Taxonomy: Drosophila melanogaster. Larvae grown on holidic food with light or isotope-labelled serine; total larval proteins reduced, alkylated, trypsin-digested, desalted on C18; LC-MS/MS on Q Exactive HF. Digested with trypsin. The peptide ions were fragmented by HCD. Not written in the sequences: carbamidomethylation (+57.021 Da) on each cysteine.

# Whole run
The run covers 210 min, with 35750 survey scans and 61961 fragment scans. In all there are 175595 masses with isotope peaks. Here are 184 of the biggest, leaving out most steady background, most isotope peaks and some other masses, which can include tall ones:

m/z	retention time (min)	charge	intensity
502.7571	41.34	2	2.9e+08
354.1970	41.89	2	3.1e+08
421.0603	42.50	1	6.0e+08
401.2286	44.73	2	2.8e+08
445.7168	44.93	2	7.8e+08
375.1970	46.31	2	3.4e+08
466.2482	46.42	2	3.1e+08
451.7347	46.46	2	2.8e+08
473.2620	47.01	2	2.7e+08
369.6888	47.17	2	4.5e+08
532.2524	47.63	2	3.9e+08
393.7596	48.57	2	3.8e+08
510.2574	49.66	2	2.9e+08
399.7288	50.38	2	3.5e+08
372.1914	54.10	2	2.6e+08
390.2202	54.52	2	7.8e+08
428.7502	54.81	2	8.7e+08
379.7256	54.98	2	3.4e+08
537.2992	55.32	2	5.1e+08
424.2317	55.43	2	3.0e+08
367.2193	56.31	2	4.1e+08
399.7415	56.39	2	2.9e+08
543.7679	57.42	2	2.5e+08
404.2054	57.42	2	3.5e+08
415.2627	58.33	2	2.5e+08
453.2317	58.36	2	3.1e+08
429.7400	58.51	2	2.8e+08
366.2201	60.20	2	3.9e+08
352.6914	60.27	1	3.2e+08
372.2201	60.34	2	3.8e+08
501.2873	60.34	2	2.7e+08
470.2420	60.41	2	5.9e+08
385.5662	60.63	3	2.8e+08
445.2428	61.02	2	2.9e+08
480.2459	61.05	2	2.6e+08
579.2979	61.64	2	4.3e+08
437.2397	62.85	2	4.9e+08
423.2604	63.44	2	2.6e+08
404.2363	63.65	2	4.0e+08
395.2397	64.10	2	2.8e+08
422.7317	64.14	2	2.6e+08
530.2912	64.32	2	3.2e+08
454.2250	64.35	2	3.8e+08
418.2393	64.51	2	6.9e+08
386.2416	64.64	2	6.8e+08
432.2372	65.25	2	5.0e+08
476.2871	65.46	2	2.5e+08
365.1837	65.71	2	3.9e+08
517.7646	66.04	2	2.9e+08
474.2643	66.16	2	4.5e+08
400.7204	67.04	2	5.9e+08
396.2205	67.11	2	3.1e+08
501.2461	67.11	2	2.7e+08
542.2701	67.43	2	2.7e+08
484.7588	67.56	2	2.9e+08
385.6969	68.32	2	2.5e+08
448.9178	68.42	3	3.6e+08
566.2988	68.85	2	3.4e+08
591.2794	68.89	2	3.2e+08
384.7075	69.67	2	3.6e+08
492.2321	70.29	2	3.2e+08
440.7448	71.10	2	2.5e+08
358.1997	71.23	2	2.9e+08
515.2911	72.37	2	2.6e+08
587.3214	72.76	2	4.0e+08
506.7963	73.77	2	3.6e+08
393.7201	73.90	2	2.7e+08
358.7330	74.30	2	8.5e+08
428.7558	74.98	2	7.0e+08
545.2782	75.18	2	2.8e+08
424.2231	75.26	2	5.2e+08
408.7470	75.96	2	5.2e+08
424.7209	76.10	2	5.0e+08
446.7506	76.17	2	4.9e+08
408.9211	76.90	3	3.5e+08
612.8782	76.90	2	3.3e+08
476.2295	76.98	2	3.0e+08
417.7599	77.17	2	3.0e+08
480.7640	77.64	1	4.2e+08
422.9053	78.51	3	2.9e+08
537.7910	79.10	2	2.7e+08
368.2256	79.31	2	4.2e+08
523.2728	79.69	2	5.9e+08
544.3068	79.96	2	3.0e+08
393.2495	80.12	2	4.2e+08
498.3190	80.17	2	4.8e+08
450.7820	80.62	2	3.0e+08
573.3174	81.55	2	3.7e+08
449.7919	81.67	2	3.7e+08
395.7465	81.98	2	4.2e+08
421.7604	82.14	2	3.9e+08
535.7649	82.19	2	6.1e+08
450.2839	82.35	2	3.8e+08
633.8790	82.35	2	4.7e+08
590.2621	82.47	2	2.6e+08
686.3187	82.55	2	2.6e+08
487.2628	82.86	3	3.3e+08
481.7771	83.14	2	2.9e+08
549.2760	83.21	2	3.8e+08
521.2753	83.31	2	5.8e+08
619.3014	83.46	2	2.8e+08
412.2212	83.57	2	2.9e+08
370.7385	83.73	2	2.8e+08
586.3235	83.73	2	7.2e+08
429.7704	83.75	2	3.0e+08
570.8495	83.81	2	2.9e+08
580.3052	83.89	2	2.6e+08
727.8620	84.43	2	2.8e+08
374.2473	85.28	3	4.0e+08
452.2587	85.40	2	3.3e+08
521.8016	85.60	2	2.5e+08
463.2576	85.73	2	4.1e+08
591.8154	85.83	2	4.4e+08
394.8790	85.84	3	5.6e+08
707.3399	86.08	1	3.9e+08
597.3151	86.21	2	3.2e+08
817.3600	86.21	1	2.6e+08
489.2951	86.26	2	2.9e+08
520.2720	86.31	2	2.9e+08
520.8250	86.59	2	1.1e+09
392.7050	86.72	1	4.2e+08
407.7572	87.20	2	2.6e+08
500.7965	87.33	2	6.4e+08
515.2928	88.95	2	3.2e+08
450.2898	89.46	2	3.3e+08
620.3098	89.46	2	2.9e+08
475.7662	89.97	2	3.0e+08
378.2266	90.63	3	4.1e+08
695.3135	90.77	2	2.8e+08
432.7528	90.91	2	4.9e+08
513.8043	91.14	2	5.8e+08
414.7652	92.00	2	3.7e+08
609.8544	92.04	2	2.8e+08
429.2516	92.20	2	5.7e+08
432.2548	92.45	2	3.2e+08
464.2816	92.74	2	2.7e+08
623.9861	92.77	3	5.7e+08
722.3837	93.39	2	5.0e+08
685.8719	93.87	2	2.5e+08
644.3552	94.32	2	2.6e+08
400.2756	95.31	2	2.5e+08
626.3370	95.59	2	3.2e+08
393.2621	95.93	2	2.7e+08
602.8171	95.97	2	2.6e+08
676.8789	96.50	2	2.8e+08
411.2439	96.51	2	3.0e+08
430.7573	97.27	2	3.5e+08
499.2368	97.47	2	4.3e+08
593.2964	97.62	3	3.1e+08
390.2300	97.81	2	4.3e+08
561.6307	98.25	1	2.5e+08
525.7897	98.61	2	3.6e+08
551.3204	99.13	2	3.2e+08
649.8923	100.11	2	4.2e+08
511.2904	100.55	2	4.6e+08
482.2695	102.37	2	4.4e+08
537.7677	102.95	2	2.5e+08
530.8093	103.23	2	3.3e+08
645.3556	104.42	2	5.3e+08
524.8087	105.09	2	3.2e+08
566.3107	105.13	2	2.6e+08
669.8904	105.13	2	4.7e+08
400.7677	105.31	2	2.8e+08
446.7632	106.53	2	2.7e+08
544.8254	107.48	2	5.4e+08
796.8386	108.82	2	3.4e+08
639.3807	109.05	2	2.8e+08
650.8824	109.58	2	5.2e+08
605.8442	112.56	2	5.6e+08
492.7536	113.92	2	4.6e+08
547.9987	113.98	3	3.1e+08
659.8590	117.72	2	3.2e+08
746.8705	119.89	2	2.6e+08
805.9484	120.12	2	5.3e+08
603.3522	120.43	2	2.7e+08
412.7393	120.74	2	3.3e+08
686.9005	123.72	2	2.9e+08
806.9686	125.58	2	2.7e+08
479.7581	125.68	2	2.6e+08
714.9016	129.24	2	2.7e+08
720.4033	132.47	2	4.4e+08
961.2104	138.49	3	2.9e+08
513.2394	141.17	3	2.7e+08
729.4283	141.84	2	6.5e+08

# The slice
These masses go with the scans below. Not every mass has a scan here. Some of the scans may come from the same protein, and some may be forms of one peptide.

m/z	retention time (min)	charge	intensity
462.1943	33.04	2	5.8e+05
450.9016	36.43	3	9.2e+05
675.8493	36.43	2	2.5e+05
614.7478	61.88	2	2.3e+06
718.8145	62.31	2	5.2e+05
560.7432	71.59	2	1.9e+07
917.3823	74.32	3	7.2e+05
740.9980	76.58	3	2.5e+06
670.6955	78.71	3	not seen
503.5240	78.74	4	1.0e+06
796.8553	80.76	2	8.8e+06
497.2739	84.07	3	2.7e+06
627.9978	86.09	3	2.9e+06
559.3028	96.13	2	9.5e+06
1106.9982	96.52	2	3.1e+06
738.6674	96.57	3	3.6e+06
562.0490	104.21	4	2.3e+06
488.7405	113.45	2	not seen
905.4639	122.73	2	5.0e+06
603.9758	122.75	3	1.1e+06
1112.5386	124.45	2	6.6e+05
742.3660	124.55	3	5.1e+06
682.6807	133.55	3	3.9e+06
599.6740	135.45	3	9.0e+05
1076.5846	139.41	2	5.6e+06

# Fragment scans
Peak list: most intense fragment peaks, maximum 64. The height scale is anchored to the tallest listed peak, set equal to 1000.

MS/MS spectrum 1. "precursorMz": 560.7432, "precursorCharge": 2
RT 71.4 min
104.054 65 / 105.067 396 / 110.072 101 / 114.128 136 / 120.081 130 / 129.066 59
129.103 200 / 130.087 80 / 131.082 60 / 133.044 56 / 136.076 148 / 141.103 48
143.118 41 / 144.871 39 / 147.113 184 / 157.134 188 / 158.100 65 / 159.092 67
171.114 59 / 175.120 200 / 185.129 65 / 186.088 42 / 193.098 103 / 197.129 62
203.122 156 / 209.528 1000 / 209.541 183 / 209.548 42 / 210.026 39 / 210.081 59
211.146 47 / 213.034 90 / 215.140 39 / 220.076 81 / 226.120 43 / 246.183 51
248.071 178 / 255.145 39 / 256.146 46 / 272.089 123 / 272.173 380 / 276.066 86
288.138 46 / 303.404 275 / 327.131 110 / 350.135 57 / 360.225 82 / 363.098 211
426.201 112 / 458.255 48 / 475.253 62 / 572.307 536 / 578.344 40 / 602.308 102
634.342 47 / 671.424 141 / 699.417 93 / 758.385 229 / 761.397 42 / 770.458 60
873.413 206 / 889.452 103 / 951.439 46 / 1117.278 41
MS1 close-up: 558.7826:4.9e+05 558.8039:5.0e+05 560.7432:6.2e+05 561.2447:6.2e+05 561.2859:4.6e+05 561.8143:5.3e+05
Hits:
* SCDWPDNVK [99%]
Marked peaks:
y1-H2O	129.103
y1-NH3	130.087
imm(C(cam))	133.044
y1	147.113
imm(W)	159.092
a2	220.076
y2	246.183
b2	248.071
int PDN	327.131
y3	360.225
b3	363.098
int PDNV	426.201
y4	475.253
y5	572.307
y6	758.385
y7	873.413

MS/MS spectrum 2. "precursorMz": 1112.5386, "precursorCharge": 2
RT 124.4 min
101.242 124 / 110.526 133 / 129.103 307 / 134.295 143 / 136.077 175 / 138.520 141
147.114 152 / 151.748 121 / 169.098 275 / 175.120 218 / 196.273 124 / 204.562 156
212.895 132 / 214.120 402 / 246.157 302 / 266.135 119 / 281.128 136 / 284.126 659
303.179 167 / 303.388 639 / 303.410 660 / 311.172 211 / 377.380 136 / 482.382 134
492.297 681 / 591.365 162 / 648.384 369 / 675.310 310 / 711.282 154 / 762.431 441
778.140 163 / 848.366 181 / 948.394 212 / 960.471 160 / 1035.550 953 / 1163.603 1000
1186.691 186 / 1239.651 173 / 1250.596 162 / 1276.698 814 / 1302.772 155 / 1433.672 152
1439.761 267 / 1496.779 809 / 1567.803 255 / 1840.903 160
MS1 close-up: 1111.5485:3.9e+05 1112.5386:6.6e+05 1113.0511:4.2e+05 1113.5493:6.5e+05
Hits:
* VNPADCAGYLQCINGVFVAR [99%]
Marked peaks:
imm(Y)	136.077
int PA	169.098
y1	175.120
b2	214.120
y2	246.157
int PAD	284.126
b3	311.172
y4	492.297
y5	591.365
y6	648.384
b7-NH3	711.282
y7	762.431
b9	948.394
y9	1035.550
y10	1163.603
y11	1276.698
y12	1439.761
y13	1496.779
y14	1567.803

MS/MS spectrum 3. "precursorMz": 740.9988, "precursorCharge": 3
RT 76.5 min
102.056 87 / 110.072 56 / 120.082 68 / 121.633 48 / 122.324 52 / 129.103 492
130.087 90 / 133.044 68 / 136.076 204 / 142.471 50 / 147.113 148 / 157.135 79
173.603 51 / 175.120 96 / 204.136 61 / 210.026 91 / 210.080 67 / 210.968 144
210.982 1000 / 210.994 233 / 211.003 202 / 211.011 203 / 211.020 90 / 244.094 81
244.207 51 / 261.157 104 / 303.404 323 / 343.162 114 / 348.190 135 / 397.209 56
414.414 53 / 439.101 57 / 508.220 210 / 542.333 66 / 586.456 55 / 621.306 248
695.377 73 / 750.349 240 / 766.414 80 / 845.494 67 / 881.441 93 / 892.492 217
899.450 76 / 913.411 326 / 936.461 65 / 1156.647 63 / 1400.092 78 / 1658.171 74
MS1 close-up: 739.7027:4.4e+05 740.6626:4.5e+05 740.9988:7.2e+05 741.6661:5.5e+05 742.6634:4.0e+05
Hits:
* EGSTKPLADCTM(ox)YEICSGGK via the M+1 peak [90%]
Marked peaks:
a1	102.056
y1-H2O	129.103
y1-NH3	130.087
imm(C(cam))	133.044
imm(Y)	136.076
y1	147.113
y2	204.136
y3	261.157
y4	348.190
int PLAD	397.209
y5	508.220
y6	621.306
b7-H2O	695.377
y7	750.349
b8-H2O	766.414
b9-H2O	881.441
b9	899.450
y8	913.411

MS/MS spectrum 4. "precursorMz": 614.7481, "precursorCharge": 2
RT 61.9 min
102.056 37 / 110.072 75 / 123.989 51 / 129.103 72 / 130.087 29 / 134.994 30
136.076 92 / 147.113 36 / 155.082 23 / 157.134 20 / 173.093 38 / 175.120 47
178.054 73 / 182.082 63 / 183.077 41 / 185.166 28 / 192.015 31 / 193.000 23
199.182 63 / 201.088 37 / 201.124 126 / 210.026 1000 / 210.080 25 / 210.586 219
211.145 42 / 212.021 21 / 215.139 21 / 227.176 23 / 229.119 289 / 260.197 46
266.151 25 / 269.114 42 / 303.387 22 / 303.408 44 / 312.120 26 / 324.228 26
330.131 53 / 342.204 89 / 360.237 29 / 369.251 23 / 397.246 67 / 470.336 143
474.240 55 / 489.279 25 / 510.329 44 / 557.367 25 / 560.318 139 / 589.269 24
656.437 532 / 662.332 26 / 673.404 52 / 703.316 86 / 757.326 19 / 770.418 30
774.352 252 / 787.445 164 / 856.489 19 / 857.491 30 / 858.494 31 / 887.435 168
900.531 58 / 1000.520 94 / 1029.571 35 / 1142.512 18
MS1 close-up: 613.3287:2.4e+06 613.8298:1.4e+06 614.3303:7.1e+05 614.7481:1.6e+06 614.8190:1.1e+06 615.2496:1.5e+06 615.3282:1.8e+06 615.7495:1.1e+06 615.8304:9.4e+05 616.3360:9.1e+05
Hits: no peptide assigned
Some peaks fit a peptide that may have been co-isolated: VEIIANDQGNR/2 at m/z 614.82, with y1 175.120, b2 229.119, b3 342.204, y4 474.240, y5 589.269, y6 703.316, y7 774.352, y8 887.435, y9 1000.520

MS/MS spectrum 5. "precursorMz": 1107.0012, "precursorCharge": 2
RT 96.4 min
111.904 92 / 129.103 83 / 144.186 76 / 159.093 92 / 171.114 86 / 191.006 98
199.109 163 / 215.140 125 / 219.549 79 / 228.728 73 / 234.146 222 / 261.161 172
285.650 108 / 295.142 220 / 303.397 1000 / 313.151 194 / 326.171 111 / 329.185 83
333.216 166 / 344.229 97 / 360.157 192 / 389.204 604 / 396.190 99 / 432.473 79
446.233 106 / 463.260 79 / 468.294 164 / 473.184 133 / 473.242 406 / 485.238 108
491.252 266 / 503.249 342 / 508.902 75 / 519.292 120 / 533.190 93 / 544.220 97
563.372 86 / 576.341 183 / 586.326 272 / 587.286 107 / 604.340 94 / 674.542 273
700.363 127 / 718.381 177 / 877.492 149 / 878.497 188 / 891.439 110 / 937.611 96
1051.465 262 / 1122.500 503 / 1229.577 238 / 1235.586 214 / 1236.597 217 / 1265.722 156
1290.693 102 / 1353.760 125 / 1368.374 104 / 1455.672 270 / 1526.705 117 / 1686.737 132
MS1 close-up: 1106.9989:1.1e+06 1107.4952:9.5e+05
Hits:
* VDPTNCAGYLACSNGNWVSK [99%]
Marked peaks:
y1-H2O	129.103
imm(W)	159.093
y2	234.146
int PTN-H2O	295.142
int PTN	313.151
y3	333.216
int PTNC	473.184
y4	519.292
int PTNCA	544.220
y8	891.439
y9	1051.465
y10	1122.500
y11	1235.586
y11 iso1	1236.597
y13	1455.672
y14	1526.705
y15	1686.737

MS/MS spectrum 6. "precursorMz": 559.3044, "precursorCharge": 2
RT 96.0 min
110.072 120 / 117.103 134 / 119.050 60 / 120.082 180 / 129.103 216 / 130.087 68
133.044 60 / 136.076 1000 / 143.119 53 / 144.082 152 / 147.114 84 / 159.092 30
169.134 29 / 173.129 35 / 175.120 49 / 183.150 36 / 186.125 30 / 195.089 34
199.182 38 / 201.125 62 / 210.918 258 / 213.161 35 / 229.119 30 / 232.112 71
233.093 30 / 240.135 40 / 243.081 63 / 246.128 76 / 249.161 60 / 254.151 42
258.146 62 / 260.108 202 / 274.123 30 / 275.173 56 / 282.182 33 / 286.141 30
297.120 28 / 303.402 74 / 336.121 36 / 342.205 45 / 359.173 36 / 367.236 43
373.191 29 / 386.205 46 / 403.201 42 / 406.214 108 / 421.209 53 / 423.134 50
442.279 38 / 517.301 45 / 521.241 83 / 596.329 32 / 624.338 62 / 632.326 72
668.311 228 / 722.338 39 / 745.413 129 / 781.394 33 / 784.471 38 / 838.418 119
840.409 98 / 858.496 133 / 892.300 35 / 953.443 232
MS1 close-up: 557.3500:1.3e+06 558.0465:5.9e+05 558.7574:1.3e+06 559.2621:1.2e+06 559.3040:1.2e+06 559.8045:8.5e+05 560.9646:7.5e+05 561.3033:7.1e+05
Hits:
* VCILDIEQK [99%]
Marked peaks:
y1-H2O	129.103
y1-NH3	130.087
imm(C(cam))	133.044
y1	147.114
a2	232.112
y2-NH3	258.146
b2	260.108
y2	275.173
b3	373.191
y3-H2O	386.205
y4	517.301
y5	632.326
y6	745.413
y7	858.496

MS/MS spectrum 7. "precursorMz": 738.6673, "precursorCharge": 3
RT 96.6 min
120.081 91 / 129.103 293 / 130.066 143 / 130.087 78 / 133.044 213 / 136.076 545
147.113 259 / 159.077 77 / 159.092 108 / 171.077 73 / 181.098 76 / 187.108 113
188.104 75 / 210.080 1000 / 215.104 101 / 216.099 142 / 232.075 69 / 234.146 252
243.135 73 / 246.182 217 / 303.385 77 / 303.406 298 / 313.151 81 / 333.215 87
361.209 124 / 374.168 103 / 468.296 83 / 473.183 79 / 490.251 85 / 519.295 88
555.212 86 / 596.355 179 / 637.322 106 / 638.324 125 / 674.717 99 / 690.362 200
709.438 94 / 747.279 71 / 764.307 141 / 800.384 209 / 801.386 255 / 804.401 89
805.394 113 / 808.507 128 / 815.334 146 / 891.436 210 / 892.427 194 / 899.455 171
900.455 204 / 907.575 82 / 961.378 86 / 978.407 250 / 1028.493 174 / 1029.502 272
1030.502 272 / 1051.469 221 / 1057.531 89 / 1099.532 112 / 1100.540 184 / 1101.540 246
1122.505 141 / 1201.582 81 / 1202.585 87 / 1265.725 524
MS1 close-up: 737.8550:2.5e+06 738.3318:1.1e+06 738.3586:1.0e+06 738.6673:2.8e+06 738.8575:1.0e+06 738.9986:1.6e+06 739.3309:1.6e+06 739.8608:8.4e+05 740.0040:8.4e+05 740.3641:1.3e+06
Hits:
* VDPTNCAGYLACSNGNWVSK via the M+1 peak [99%]
Marked peaks:
y1-H2O	129.103
y1-NH3	130.087
imm(C(cam))	133.044
imm(Y)	136.076
y1	147.113
imm(W)	159.092
a2	187.108
b2	215.104
y2	234.146
int PTN	313.151
y3	333.215
int PTNC	473.183
y4	519.295
y6	690.362
y7	804.401
b8	815.334
y8	891.436
b9-NH3	961.378
b9	978.407
y9	1051.469
y10	1122.505

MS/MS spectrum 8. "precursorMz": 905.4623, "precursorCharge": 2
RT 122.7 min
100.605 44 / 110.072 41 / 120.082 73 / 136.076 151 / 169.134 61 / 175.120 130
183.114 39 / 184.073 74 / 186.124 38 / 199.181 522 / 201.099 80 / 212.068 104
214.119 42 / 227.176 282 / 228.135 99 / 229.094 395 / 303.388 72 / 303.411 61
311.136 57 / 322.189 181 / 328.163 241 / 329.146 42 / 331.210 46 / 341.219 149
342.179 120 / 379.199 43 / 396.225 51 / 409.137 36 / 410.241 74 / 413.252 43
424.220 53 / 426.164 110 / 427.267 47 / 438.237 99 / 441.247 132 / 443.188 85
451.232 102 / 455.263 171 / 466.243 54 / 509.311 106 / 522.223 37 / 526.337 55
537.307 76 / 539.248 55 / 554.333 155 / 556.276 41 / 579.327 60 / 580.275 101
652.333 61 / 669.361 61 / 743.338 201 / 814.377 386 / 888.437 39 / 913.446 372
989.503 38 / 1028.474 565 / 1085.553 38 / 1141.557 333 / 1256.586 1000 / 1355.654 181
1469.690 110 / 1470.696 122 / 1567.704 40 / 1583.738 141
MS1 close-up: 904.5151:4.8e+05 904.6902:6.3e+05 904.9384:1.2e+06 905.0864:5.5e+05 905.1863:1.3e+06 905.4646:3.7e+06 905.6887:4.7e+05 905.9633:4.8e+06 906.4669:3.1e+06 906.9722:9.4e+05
Hits:
* IINNVDIDVAYEEFR [99%]
Marked peaks:
imm(F)	120.082
imm(Y)	136.076
y1	175.120
int NV-CO	186.124
a2	199.181
int NN-CO	201.099
int NV	214.119
b2	227.176
int IN	228.135
int NN	229.094
y2	322.189
int NNV	328.163
int NVD	329.146
b3	341.219
int INN	342.179
a4	427.267
b4-NH3	438.237
int INNV	441.247
int NNVD	443.188
y3	451.232
b4	455.263
a5	526.337
b5-NH3	537.307
b5	554.333
y4	580.275
b6-NH3	652.333
b6	669.361
y5	743.338
y6	814.377
y7	913.446
y8	1028.474
y9	1141.557
y10	1256.586
y11	1355.654
y12	1469.690
y12 iso1	1470.696
y13	1583.738

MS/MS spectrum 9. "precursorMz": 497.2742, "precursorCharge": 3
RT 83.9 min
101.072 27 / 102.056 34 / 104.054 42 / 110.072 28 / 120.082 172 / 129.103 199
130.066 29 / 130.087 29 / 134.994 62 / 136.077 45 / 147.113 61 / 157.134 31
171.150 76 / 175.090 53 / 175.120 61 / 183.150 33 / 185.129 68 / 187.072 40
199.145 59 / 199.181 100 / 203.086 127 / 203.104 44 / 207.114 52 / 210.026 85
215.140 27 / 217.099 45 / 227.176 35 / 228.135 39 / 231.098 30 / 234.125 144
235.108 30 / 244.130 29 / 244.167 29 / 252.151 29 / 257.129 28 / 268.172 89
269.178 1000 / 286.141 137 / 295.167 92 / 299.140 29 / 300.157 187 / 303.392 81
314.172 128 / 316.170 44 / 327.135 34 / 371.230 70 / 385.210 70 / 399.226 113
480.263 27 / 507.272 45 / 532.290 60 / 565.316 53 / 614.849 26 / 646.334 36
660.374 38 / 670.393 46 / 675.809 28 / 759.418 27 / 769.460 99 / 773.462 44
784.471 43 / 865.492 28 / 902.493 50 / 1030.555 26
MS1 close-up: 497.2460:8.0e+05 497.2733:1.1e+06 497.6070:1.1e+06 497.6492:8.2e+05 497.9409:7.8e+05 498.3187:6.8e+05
Hits:
* NFVVQELKEQQK [90%]
Marked peaks:
imm(Q)	101.072
imm(E)	102.056
imm(F)	120.082
y1-H2O	129.103
y1-NH3	130.087
y1	147.113
a2	234.125
y8-NH3(2+)	507.272
y9(2+)	565.316
y10(2+)	614.849
y5	660.374
y6	773.462
y7	902.493
y8	1030.555

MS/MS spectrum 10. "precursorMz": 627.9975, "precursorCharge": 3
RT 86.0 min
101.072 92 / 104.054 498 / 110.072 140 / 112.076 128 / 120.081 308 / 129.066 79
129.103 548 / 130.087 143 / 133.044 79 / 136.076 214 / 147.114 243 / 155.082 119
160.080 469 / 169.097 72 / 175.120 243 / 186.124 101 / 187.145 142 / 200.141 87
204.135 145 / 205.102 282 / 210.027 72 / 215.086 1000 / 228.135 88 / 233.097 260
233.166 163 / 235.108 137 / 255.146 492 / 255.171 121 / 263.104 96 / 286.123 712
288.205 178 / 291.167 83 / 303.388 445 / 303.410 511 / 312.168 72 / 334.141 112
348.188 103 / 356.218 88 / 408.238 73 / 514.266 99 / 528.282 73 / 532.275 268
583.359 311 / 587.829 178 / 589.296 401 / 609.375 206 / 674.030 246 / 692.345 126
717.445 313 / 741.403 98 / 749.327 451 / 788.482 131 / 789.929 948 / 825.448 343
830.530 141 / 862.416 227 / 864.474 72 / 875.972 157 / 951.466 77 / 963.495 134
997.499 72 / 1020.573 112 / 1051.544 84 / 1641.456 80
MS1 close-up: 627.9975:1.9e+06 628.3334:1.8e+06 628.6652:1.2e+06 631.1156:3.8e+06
Hits:
* MTAPGPRPLVLCGPSGSGK [99%]
Marked peaks:
imm(M)	104.054
y1-H2O	129.103
y1-NH3	130.087
imm(C(cam))	133.044
y1	147.114
int PG	155.082
int AP	169.097
y2-H2O	186.124
y2	204.135
a2	205.102
b2-H2O	215.086
b2	233.097
b3-H2O	286.123
y3	291.167
y4	348.188
int PGPR	408.238
y6-H2O	514.266
y6	532.275
y7	589.296
y15(2+)	741.403
y8	749.327
y16(2+)	789.929
y17(2+)	825.448
y9	862.416
y18(2+)	875.972
b10	1020.573

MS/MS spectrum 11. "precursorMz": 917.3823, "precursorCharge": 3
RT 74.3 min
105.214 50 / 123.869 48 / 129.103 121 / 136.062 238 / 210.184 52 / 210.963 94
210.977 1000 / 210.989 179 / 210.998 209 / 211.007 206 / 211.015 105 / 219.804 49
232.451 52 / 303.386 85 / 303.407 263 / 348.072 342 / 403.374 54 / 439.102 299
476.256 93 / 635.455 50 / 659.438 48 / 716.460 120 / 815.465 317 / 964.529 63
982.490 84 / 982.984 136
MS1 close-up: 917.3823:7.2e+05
Hits: not identified

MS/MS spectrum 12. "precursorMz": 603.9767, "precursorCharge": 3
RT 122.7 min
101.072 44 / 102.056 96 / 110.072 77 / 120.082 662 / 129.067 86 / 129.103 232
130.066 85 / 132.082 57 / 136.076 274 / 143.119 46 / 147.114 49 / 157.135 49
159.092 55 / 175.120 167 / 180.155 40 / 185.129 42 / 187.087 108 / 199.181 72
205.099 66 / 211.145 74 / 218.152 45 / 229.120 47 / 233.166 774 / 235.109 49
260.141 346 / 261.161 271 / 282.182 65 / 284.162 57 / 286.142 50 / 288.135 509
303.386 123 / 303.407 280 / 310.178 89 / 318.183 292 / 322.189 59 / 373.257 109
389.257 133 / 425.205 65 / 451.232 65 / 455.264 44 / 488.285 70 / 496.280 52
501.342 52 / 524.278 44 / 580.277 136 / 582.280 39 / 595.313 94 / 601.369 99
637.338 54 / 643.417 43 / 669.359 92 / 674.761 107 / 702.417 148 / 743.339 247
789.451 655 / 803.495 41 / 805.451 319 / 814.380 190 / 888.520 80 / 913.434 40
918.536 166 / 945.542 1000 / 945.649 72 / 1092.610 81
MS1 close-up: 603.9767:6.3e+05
The same neutral mass as scan 8, in a different charge state and at about the same time. The peaks in common include scan 8's b4, b6, y1, y2, y3, y4, y5 and y6.
Hits:
* IINNVDIDVAYEEFR [99%]
Marked peaks:
imm(E)	102.056
imm(F)	120.082
imm(Y)	136.076
y1	175.120
a2	199.181
int DVA	286.142
y2	322.189
y3	451.232
b4	455.264
y4	580.277
b6	669.359
y5	743.339
y6	814.380

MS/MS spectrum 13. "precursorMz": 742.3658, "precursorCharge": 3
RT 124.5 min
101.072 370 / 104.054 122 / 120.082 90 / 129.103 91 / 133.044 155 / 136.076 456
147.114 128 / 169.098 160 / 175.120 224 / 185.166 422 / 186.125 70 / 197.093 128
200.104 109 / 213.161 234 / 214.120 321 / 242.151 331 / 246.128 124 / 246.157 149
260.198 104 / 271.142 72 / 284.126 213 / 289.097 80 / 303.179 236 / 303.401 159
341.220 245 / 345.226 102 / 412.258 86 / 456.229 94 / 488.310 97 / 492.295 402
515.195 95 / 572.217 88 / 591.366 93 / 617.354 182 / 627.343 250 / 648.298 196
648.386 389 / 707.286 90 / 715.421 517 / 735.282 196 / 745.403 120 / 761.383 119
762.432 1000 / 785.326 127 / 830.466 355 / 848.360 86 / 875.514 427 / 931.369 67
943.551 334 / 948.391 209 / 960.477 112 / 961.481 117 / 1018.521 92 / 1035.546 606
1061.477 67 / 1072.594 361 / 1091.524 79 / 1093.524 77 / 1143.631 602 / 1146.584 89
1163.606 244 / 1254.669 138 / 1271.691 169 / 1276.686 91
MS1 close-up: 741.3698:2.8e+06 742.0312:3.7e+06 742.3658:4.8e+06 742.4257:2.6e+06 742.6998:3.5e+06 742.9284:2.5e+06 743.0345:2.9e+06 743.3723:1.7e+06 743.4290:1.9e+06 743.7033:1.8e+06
Hits:
* VNPADCAGYLQCINGVFVAR via the M+1 peak [99%]
Marked peaks:
imm(Q)	101.072
imm(F)	120.082
imm(C(cam))	133.044
imm(Y)	136.076
int PA	169.098
y1	175.120
a2	186.125
b2-NH3	197.093
b2	214.120
int LQ	242.151
y2	246.157
int NGV	271.142
int PAD	284.126
int QC	289.097
y3	345.226
y4	492.295
int PADCA	515.195
int PADCAG	572.217
y5	591.366
y6	648.386
y7-NH3	745.403
y7	762.432
b8	785.326
y8	875.514
b9-NH3	931.369
b9	948.391
y9-NH3	1018.521
y9	1035.546
b10	1061.477
y10-NH3	1146.584
y10	1163.606
y11	1276.686

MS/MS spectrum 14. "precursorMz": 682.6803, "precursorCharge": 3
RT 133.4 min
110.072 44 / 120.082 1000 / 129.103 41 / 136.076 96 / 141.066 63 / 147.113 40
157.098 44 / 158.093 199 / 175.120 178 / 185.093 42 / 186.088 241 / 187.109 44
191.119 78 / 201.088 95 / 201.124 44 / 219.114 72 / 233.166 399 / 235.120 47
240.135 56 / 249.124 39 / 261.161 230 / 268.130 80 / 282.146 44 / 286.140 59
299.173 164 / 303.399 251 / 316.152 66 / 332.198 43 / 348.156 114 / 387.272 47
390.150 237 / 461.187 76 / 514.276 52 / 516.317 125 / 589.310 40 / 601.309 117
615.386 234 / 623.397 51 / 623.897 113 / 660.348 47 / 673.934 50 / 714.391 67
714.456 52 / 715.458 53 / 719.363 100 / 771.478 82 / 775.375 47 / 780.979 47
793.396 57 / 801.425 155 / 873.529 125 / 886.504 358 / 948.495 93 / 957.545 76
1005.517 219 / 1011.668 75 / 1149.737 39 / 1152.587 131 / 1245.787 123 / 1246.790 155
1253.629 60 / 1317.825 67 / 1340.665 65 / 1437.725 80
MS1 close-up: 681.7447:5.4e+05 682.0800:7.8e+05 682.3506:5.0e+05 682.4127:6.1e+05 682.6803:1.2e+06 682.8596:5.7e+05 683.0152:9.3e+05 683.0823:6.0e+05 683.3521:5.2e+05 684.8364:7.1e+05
Hits:
* LFAEFPSTFGFSISHTTR via the M+1 peak [99%]
Marked peaks:
imm(H)	110.072
imm(F)	120.082
int PS-CO	157.098
y1-NH3	158.093
y1	175.120
int PS	185.093
int FA-CO	191.119
int AE	201.088
int SI	201.124
int FA	219.114
a2	233.166
int TF	249.124
b2	261.161
int PST-H2O	268.130
int PST	286.140
b3	332.198
int FAE	348.156
y4	514.276
y5	601.309
y6	714.391
y13(2+)	719.363
y7	801.425
y8	948.495
y9	1005.517
y10	1152.587
y11	1253.629
y12	1340.665
y13	1437.725

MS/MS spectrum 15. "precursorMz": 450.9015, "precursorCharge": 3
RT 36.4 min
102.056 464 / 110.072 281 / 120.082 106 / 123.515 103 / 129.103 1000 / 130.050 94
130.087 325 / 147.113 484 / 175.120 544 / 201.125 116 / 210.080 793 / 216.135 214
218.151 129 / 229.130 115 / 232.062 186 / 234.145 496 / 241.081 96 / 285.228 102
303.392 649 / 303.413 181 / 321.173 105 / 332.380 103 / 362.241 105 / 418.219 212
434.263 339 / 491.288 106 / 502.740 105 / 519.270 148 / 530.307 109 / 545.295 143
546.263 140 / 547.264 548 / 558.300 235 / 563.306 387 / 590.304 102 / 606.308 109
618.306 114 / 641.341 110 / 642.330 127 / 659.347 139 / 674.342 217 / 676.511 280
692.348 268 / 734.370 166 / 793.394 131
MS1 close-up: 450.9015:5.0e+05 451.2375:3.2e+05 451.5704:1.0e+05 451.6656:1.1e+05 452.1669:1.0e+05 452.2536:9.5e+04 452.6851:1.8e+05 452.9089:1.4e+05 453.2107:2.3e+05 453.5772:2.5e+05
Hits:
* KRGSETEESLSK [99%]
Marked peaks:
imm(E)	102.056
y1-H2O	129.103
y1-NH3	130.087
y1	147.113
y2-H2O	216.135
y2	234.145
b6-H2O(2+)	321.173
y4	434.263
b9(2+)	502.740
a5	530.307
y5-H2O	545.295
b5	558.300
y5	563.306
b6-H2O	641.341
b6	659.347
y6-H2O	674.342
y6	692.348
y7	793.394

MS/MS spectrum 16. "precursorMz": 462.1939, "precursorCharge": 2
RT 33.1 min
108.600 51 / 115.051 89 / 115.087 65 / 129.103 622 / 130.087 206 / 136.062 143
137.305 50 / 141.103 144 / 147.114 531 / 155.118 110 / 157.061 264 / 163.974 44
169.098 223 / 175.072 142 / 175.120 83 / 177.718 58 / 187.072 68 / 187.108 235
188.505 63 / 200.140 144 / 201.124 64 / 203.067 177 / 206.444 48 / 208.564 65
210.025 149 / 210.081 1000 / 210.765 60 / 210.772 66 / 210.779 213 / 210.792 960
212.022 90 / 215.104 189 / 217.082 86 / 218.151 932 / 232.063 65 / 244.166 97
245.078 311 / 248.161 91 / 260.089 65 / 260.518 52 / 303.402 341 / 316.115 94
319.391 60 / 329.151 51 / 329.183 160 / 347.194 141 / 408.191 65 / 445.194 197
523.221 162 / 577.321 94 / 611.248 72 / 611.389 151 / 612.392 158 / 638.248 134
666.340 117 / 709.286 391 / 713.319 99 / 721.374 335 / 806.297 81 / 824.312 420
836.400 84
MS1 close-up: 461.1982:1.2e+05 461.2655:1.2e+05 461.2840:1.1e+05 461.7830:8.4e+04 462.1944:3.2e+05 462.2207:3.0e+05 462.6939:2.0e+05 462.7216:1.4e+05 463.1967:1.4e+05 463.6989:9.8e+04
Hits:
* VDADDCTK [99%]
Marked peaks:
y1-H2O	129.103
y1-NH3	130.087
y1	147.114
a2	187.108
b2	215.104
y2	248.161
y3	408.191
y4	523.221
y5	638.248
y6	709.286
y7-H2O	806.297
y7	824.312
Likely also present: SDGSTETVK/2 at m/z 462.22, with b2 203.067, b3 260.089, y5 577.321, y7 721.374, y8 836.400

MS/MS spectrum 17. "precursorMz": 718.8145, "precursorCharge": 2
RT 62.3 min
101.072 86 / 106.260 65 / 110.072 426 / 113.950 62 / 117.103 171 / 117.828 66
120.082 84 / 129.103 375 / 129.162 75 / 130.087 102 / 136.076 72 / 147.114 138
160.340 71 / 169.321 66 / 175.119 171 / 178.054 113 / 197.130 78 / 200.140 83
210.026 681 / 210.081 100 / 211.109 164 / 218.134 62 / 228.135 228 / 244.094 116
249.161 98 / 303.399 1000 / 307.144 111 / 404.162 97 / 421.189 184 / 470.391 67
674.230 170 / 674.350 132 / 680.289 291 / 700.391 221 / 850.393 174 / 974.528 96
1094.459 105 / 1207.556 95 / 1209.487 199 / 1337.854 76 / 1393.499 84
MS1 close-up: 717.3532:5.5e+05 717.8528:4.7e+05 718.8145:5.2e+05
Hits:
* VQDDEGICVNCK [99%]
Marked peaks:
imm(Q)	101.072
y1-H2O	129.103
y1-NH3	130.087
y1	147.114
a2	200.140
b2-NH3	211.109
b2	228.135
y2	307.144
y3-NH3	404.162
y3	421.189
y5	680.289
y7	850.393
y9	1094.459
y10	1209.487

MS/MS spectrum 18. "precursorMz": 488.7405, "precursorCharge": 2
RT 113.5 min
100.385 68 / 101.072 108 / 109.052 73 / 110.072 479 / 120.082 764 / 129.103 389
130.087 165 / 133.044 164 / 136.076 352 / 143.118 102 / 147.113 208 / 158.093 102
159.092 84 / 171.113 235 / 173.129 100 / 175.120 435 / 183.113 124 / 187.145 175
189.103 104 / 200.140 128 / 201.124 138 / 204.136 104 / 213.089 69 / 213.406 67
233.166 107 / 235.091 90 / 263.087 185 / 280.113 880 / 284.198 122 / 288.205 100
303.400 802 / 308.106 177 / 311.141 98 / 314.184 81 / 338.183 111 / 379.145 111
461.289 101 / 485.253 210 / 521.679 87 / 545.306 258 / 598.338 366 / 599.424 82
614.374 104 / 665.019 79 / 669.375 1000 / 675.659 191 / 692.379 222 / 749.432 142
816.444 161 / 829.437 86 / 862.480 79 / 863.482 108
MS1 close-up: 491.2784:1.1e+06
Hits:
* CFALFYR [99%]
Marked peaks:
imm(F)	120.082
a1	133.044
imm(Y)	136.076
y1-NH3	158.093
y1	175.120
a2	280.113
b2	308.106
int FY	311.141
y2	338.183
b3	379.145
y3	485.253
y4	598.338
y5	669.375
y6	816.444

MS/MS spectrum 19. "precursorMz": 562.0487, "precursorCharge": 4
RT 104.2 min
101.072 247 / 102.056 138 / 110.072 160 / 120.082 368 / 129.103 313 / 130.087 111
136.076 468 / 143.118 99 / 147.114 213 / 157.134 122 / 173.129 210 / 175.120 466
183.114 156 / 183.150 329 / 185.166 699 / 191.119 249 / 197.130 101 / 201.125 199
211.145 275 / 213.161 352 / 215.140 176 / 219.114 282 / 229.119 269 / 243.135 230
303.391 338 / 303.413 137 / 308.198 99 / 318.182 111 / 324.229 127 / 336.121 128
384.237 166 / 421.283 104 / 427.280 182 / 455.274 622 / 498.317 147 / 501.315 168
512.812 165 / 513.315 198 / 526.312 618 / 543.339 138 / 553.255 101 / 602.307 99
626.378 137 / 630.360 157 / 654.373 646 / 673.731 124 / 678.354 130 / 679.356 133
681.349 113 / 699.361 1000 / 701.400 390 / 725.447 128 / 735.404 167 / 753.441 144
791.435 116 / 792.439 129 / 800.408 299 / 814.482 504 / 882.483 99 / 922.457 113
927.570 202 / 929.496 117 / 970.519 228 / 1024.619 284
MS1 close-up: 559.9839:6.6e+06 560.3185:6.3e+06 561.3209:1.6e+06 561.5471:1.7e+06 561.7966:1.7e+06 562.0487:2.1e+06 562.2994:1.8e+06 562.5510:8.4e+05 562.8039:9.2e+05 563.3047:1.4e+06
Hits:
* RLNAAQVELDYGLTPGNFHK via the M+2 peak [99%]
Marked peaks:
imm(Q)	101.072
imm(E)	102.056
imm(H)	110.072
imm(F)	120.082
y1-H2O	129.103
y1-NH3	130.087
imm(Y)	136.076
y1	147.114
int DYG	336.121
b3	384.237
a4	427.280
b4	455.274
a5	498.317
b5	526.312
int PGNFH	553.255
y5	602.307
a6	626.378
b6	654.373
y12(2+)	681.349
y6	699.361
a7	725.447
b7	753.441
y7	800.408
b8	882.483
y9	970.519

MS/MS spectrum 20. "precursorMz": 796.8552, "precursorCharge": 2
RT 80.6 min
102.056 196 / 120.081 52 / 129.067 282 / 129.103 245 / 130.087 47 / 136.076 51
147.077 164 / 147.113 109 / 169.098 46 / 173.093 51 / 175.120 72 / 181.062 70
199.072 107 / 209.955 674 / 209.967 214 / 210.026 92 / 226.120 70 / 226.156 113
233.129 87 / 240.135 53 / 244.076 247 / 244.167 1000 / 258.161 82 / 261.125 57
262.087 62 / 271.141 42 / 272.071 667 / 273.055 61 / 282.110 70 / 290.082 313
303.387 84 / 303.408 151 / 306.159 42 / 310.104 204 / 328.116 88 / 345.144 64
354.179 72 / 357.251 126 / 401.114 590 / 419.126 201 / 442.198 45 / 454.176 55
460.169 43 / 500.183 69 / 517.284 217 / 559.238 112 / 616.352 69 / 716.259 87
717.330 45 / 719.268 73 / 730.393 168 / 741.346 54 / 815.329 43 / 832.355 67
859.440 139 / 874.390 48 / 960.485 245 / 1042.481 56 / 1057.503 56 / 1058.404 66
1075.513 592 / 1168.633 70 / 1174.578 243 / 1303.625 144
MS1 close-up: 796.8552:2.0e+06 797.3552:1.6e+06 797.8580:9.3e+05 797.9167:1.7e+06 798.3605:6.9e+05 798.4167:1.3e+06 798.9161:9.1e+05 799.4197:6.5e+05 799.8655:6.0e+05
Hits:
* ECEVDTENVCIPK [99%]
Marked peaks:
a1	102.056
y1-H2O	129.103
y1-NH3	130.087
y1	147.113
y2-H2O	226.156
y2	244.167
a2	262.087
b2-H2O	272.071
b2	290.082
int TEN	345.144
y3	357.251
b3-H2O	401.114
b3	419.126
int DTEN	460.169
b4-H2O	500.183
y4	517.284
y5	616.352
b6-H2O	716.259
y6	730.393
y7	859.440
y8	960.485
y9-H2O	1057.503
y9	1075.513
y10	1174.578
y11	1303.625

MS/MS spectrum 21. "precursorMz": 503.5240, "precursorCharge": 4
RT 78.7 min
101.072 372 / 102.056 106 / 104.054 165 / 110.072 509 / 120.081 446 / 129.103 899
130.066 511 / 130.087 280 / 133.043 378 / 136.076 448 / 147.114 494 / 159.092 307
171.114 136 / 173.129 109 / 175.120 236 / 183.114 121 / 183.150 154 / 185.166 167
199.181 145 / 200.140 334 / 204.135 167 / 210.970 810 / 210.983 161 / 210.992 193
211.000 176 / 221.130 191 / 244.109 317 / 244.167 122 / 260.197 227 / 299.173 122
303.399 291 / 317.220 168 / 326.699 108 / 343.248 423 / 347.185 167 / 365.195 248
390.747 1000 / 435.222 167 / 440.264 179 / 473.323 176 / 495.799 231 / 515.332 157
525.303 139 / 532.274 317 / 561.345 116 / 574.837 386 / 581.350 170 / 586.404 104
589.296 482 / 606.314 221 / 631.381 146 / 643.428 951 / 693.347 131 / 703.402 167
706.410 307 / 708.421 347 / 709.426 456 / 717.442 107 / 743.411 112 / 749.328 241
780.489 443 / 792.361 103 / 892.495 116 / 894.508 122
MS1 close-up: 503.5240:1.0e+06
Hits:
* KMTAPGPRPLVLCGPSGSGK via the M+1 peak [90%]
Marked peaks:
imm(M)	104.054
y1-H2O	129.103
y1-NH3	130.087
imm(C(cam))	133.043
y1	147.114
y2	204.135
y5	435.222
b10(2+)	525.303
y6	532.274
b11(2+)	574.837
y7	589.296
b12(2+)	631.381
y8	749.328

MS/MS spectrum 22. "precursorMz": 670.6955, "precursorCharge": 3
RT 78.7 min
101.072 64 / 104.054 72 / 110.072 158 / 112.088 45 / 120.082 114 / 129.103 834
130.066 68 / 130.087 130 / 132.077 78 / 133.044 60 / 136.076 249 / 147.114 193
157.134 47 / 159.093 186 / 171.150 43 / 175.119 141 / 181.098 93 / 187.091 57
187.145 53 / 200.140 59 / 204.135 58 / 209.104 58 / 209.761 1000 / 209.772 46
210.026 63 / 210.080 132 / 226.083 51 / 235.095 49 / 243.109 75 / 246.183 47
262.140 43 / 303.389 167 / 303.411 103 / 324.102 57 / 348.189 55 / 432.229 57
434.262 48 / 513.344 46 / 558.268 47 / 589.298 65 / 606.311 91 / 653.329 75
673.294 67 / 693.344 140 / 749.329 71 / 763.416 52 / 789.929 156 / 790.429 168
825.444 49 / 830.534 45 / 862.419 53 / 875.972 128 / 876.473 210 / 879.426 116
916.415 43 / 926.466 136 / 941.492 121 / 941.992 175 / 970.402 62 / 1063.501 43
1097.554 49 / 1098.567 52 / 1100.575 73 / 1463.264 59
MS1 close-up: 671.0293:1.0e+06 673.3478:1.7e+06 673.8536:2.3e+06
Compared with scan 10, this peptide measures about 128.09 Da heavier. The peaks in common include that scan's y2, y4, y7, y8, y9, y16(2+), y17(2+) and y18(2+).
Hits:
* KMTAPGPRPLVLCGPSGSGK [99%]
Marked peaks:
imm(M)	104.054
imm(R-NH3)	112.088
y1-H2O	129.103
y1-NH3	130.087
imm(C(cam))	133.044
y1	147.114
b3(2+)	181.098
y2	204.135
y4	348.189
b4	432.229
y7	589.298
y8	749.329
y16(2+)	789.929
y16(2+) iso1	790.429
y17(2+)	825.444
y9	862.419
y18(2+)	875.972
y18(2+) iso1	876.473
y19(2+)	941.492
y19(2+) iso1	941.992

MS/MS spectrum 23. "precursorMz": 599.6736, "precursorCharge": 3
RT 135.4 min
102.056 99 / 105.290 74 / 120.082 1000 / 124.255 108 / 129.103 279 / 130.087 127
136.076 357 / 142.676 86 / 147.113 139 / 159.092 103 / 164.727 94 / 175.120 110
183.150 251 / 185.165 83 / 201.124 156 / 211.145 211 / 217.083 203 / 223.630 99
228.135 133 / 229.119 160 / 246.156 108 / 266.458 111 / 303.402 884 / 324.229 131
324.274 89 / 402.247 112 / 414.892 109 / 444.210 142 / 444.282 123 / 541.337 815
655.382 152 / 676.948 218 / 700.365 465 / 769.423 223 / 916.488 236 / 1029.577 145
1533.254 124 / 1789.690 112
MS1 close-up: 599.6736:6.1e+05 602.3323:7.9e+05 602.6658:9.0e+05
Hits:
* TDLNPILIFNNPPSIK via the M+1 peak [99%]
Marked peaks:
imm(F)	120.082
y1-H2O	129.103
y1-NH3	130.087
y1	147.113
int PI-CO	183.150
int SI	201.124
int PI	211.145
b2	217.083
int LN	228.135
int DL	229.119
int PIL	324.229
b4	444.210
y4	444.282
y5	541.337
y6	655.382
y7	769.423
y8	916.488
y9	1029.577

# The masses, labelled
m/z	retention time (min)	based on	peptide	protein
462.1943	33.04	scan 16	VDADDCTK	Chitin-binding type-2 domain-containing protein (Q9VTR2)
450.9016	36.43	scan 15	KRGSETEESLSK	oya
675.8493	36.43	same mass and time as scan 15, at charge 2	KRGSETEESLSK	oya
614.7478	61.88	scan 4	not assigned	-
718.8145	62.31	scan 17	VQDDEGICVNCK	Chitin-binding type-2 domain-containing protein (Q9VTR2)
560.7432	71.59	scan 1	SCDWPDNVK	Chitin-binding type-2 domain-containing protein (Q9VTR2)
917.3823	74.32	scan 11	not assigned	-
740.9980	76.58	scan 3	EGSTKPLADCTM(ox)YEICSGGK via the M+1 peak	Chitin-binding type-2 domain-containing protein (Q9VTR2)
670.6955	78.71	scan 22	KMTAPGPRPLVLCGPSGSGK	oya
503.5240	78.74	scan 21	KMTAPGPRPLVLCGPSGSGK via the M+1 peak	oya
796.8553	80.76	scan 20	ECEVDTENVCIPK	Chitin-binding type-2 domain-containing protein (Q9VTR2)
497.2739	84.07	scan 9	NFVVQELKEQQK	oya
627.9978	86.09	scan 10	MTAPGPRPLVLCGPSGSGK	oya
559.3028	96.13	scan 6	VCILDIEQK	oya
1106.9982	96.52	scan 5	VDPTNCAGYLACSNGNWVSK	Chitin-binding type-2 domain-containing protein (Q9VTR2)
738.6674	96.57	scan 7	VDPTNCAGYLACSNGNWVSK via the M+1 peak	Chitin-binding type-2 domain-containing protein (Q9VTR2)
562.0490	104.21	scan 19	RLNAAQVELDYGLTPGNFHK via the M+2 peak	oya
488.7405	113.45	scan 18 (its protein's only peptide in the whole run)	CFALFYR	LP04037p (Q9VQT9) (rests on one peptide)
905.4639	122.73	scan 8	IINNVDIDVAYEEFR	oya
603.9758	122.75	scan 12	IINNVDIDVAYEEFR	oya
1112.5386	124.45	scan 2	VNPADCAGYLQCINGVFVAR	Chitin-binding type-2 domain-containing protein (Q9VTR2)
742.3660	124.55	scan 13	VNPADCAGYLQCINGVFVAR via the M+1 peak	Chitin-binding type-2 domain-containing protein (Q9VTR2)
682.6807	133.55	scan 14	LFAEFPSTFGFSISHTTR via the M+1 peak	oya
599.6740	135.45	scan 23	TDLNPILIFNNPPSIK via the M+1 peak	oya
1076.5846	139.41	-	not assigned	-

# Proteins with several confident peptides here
- Scans 1, 2, 3, 5, 7, 13, 16, 17 and 20: 7 peptides of Chitin-binding type-2 domain-containing protein (Dmel\CG17826, Q9VTR2). These scans cover residues 36-43, 145-164, 180-211, 569-588, 602-614 and 742-750 of its 751 residues.
- Scans 6, 8, 9, 10, 12, 14, 15, 19, 21, 22 and 23: 9 peptides of Guanylate kinase (oya, Q9VTB3). These scans cover residues 29-48, 55-72, 128-136, 144-159 and 167-225 of its 233 residues.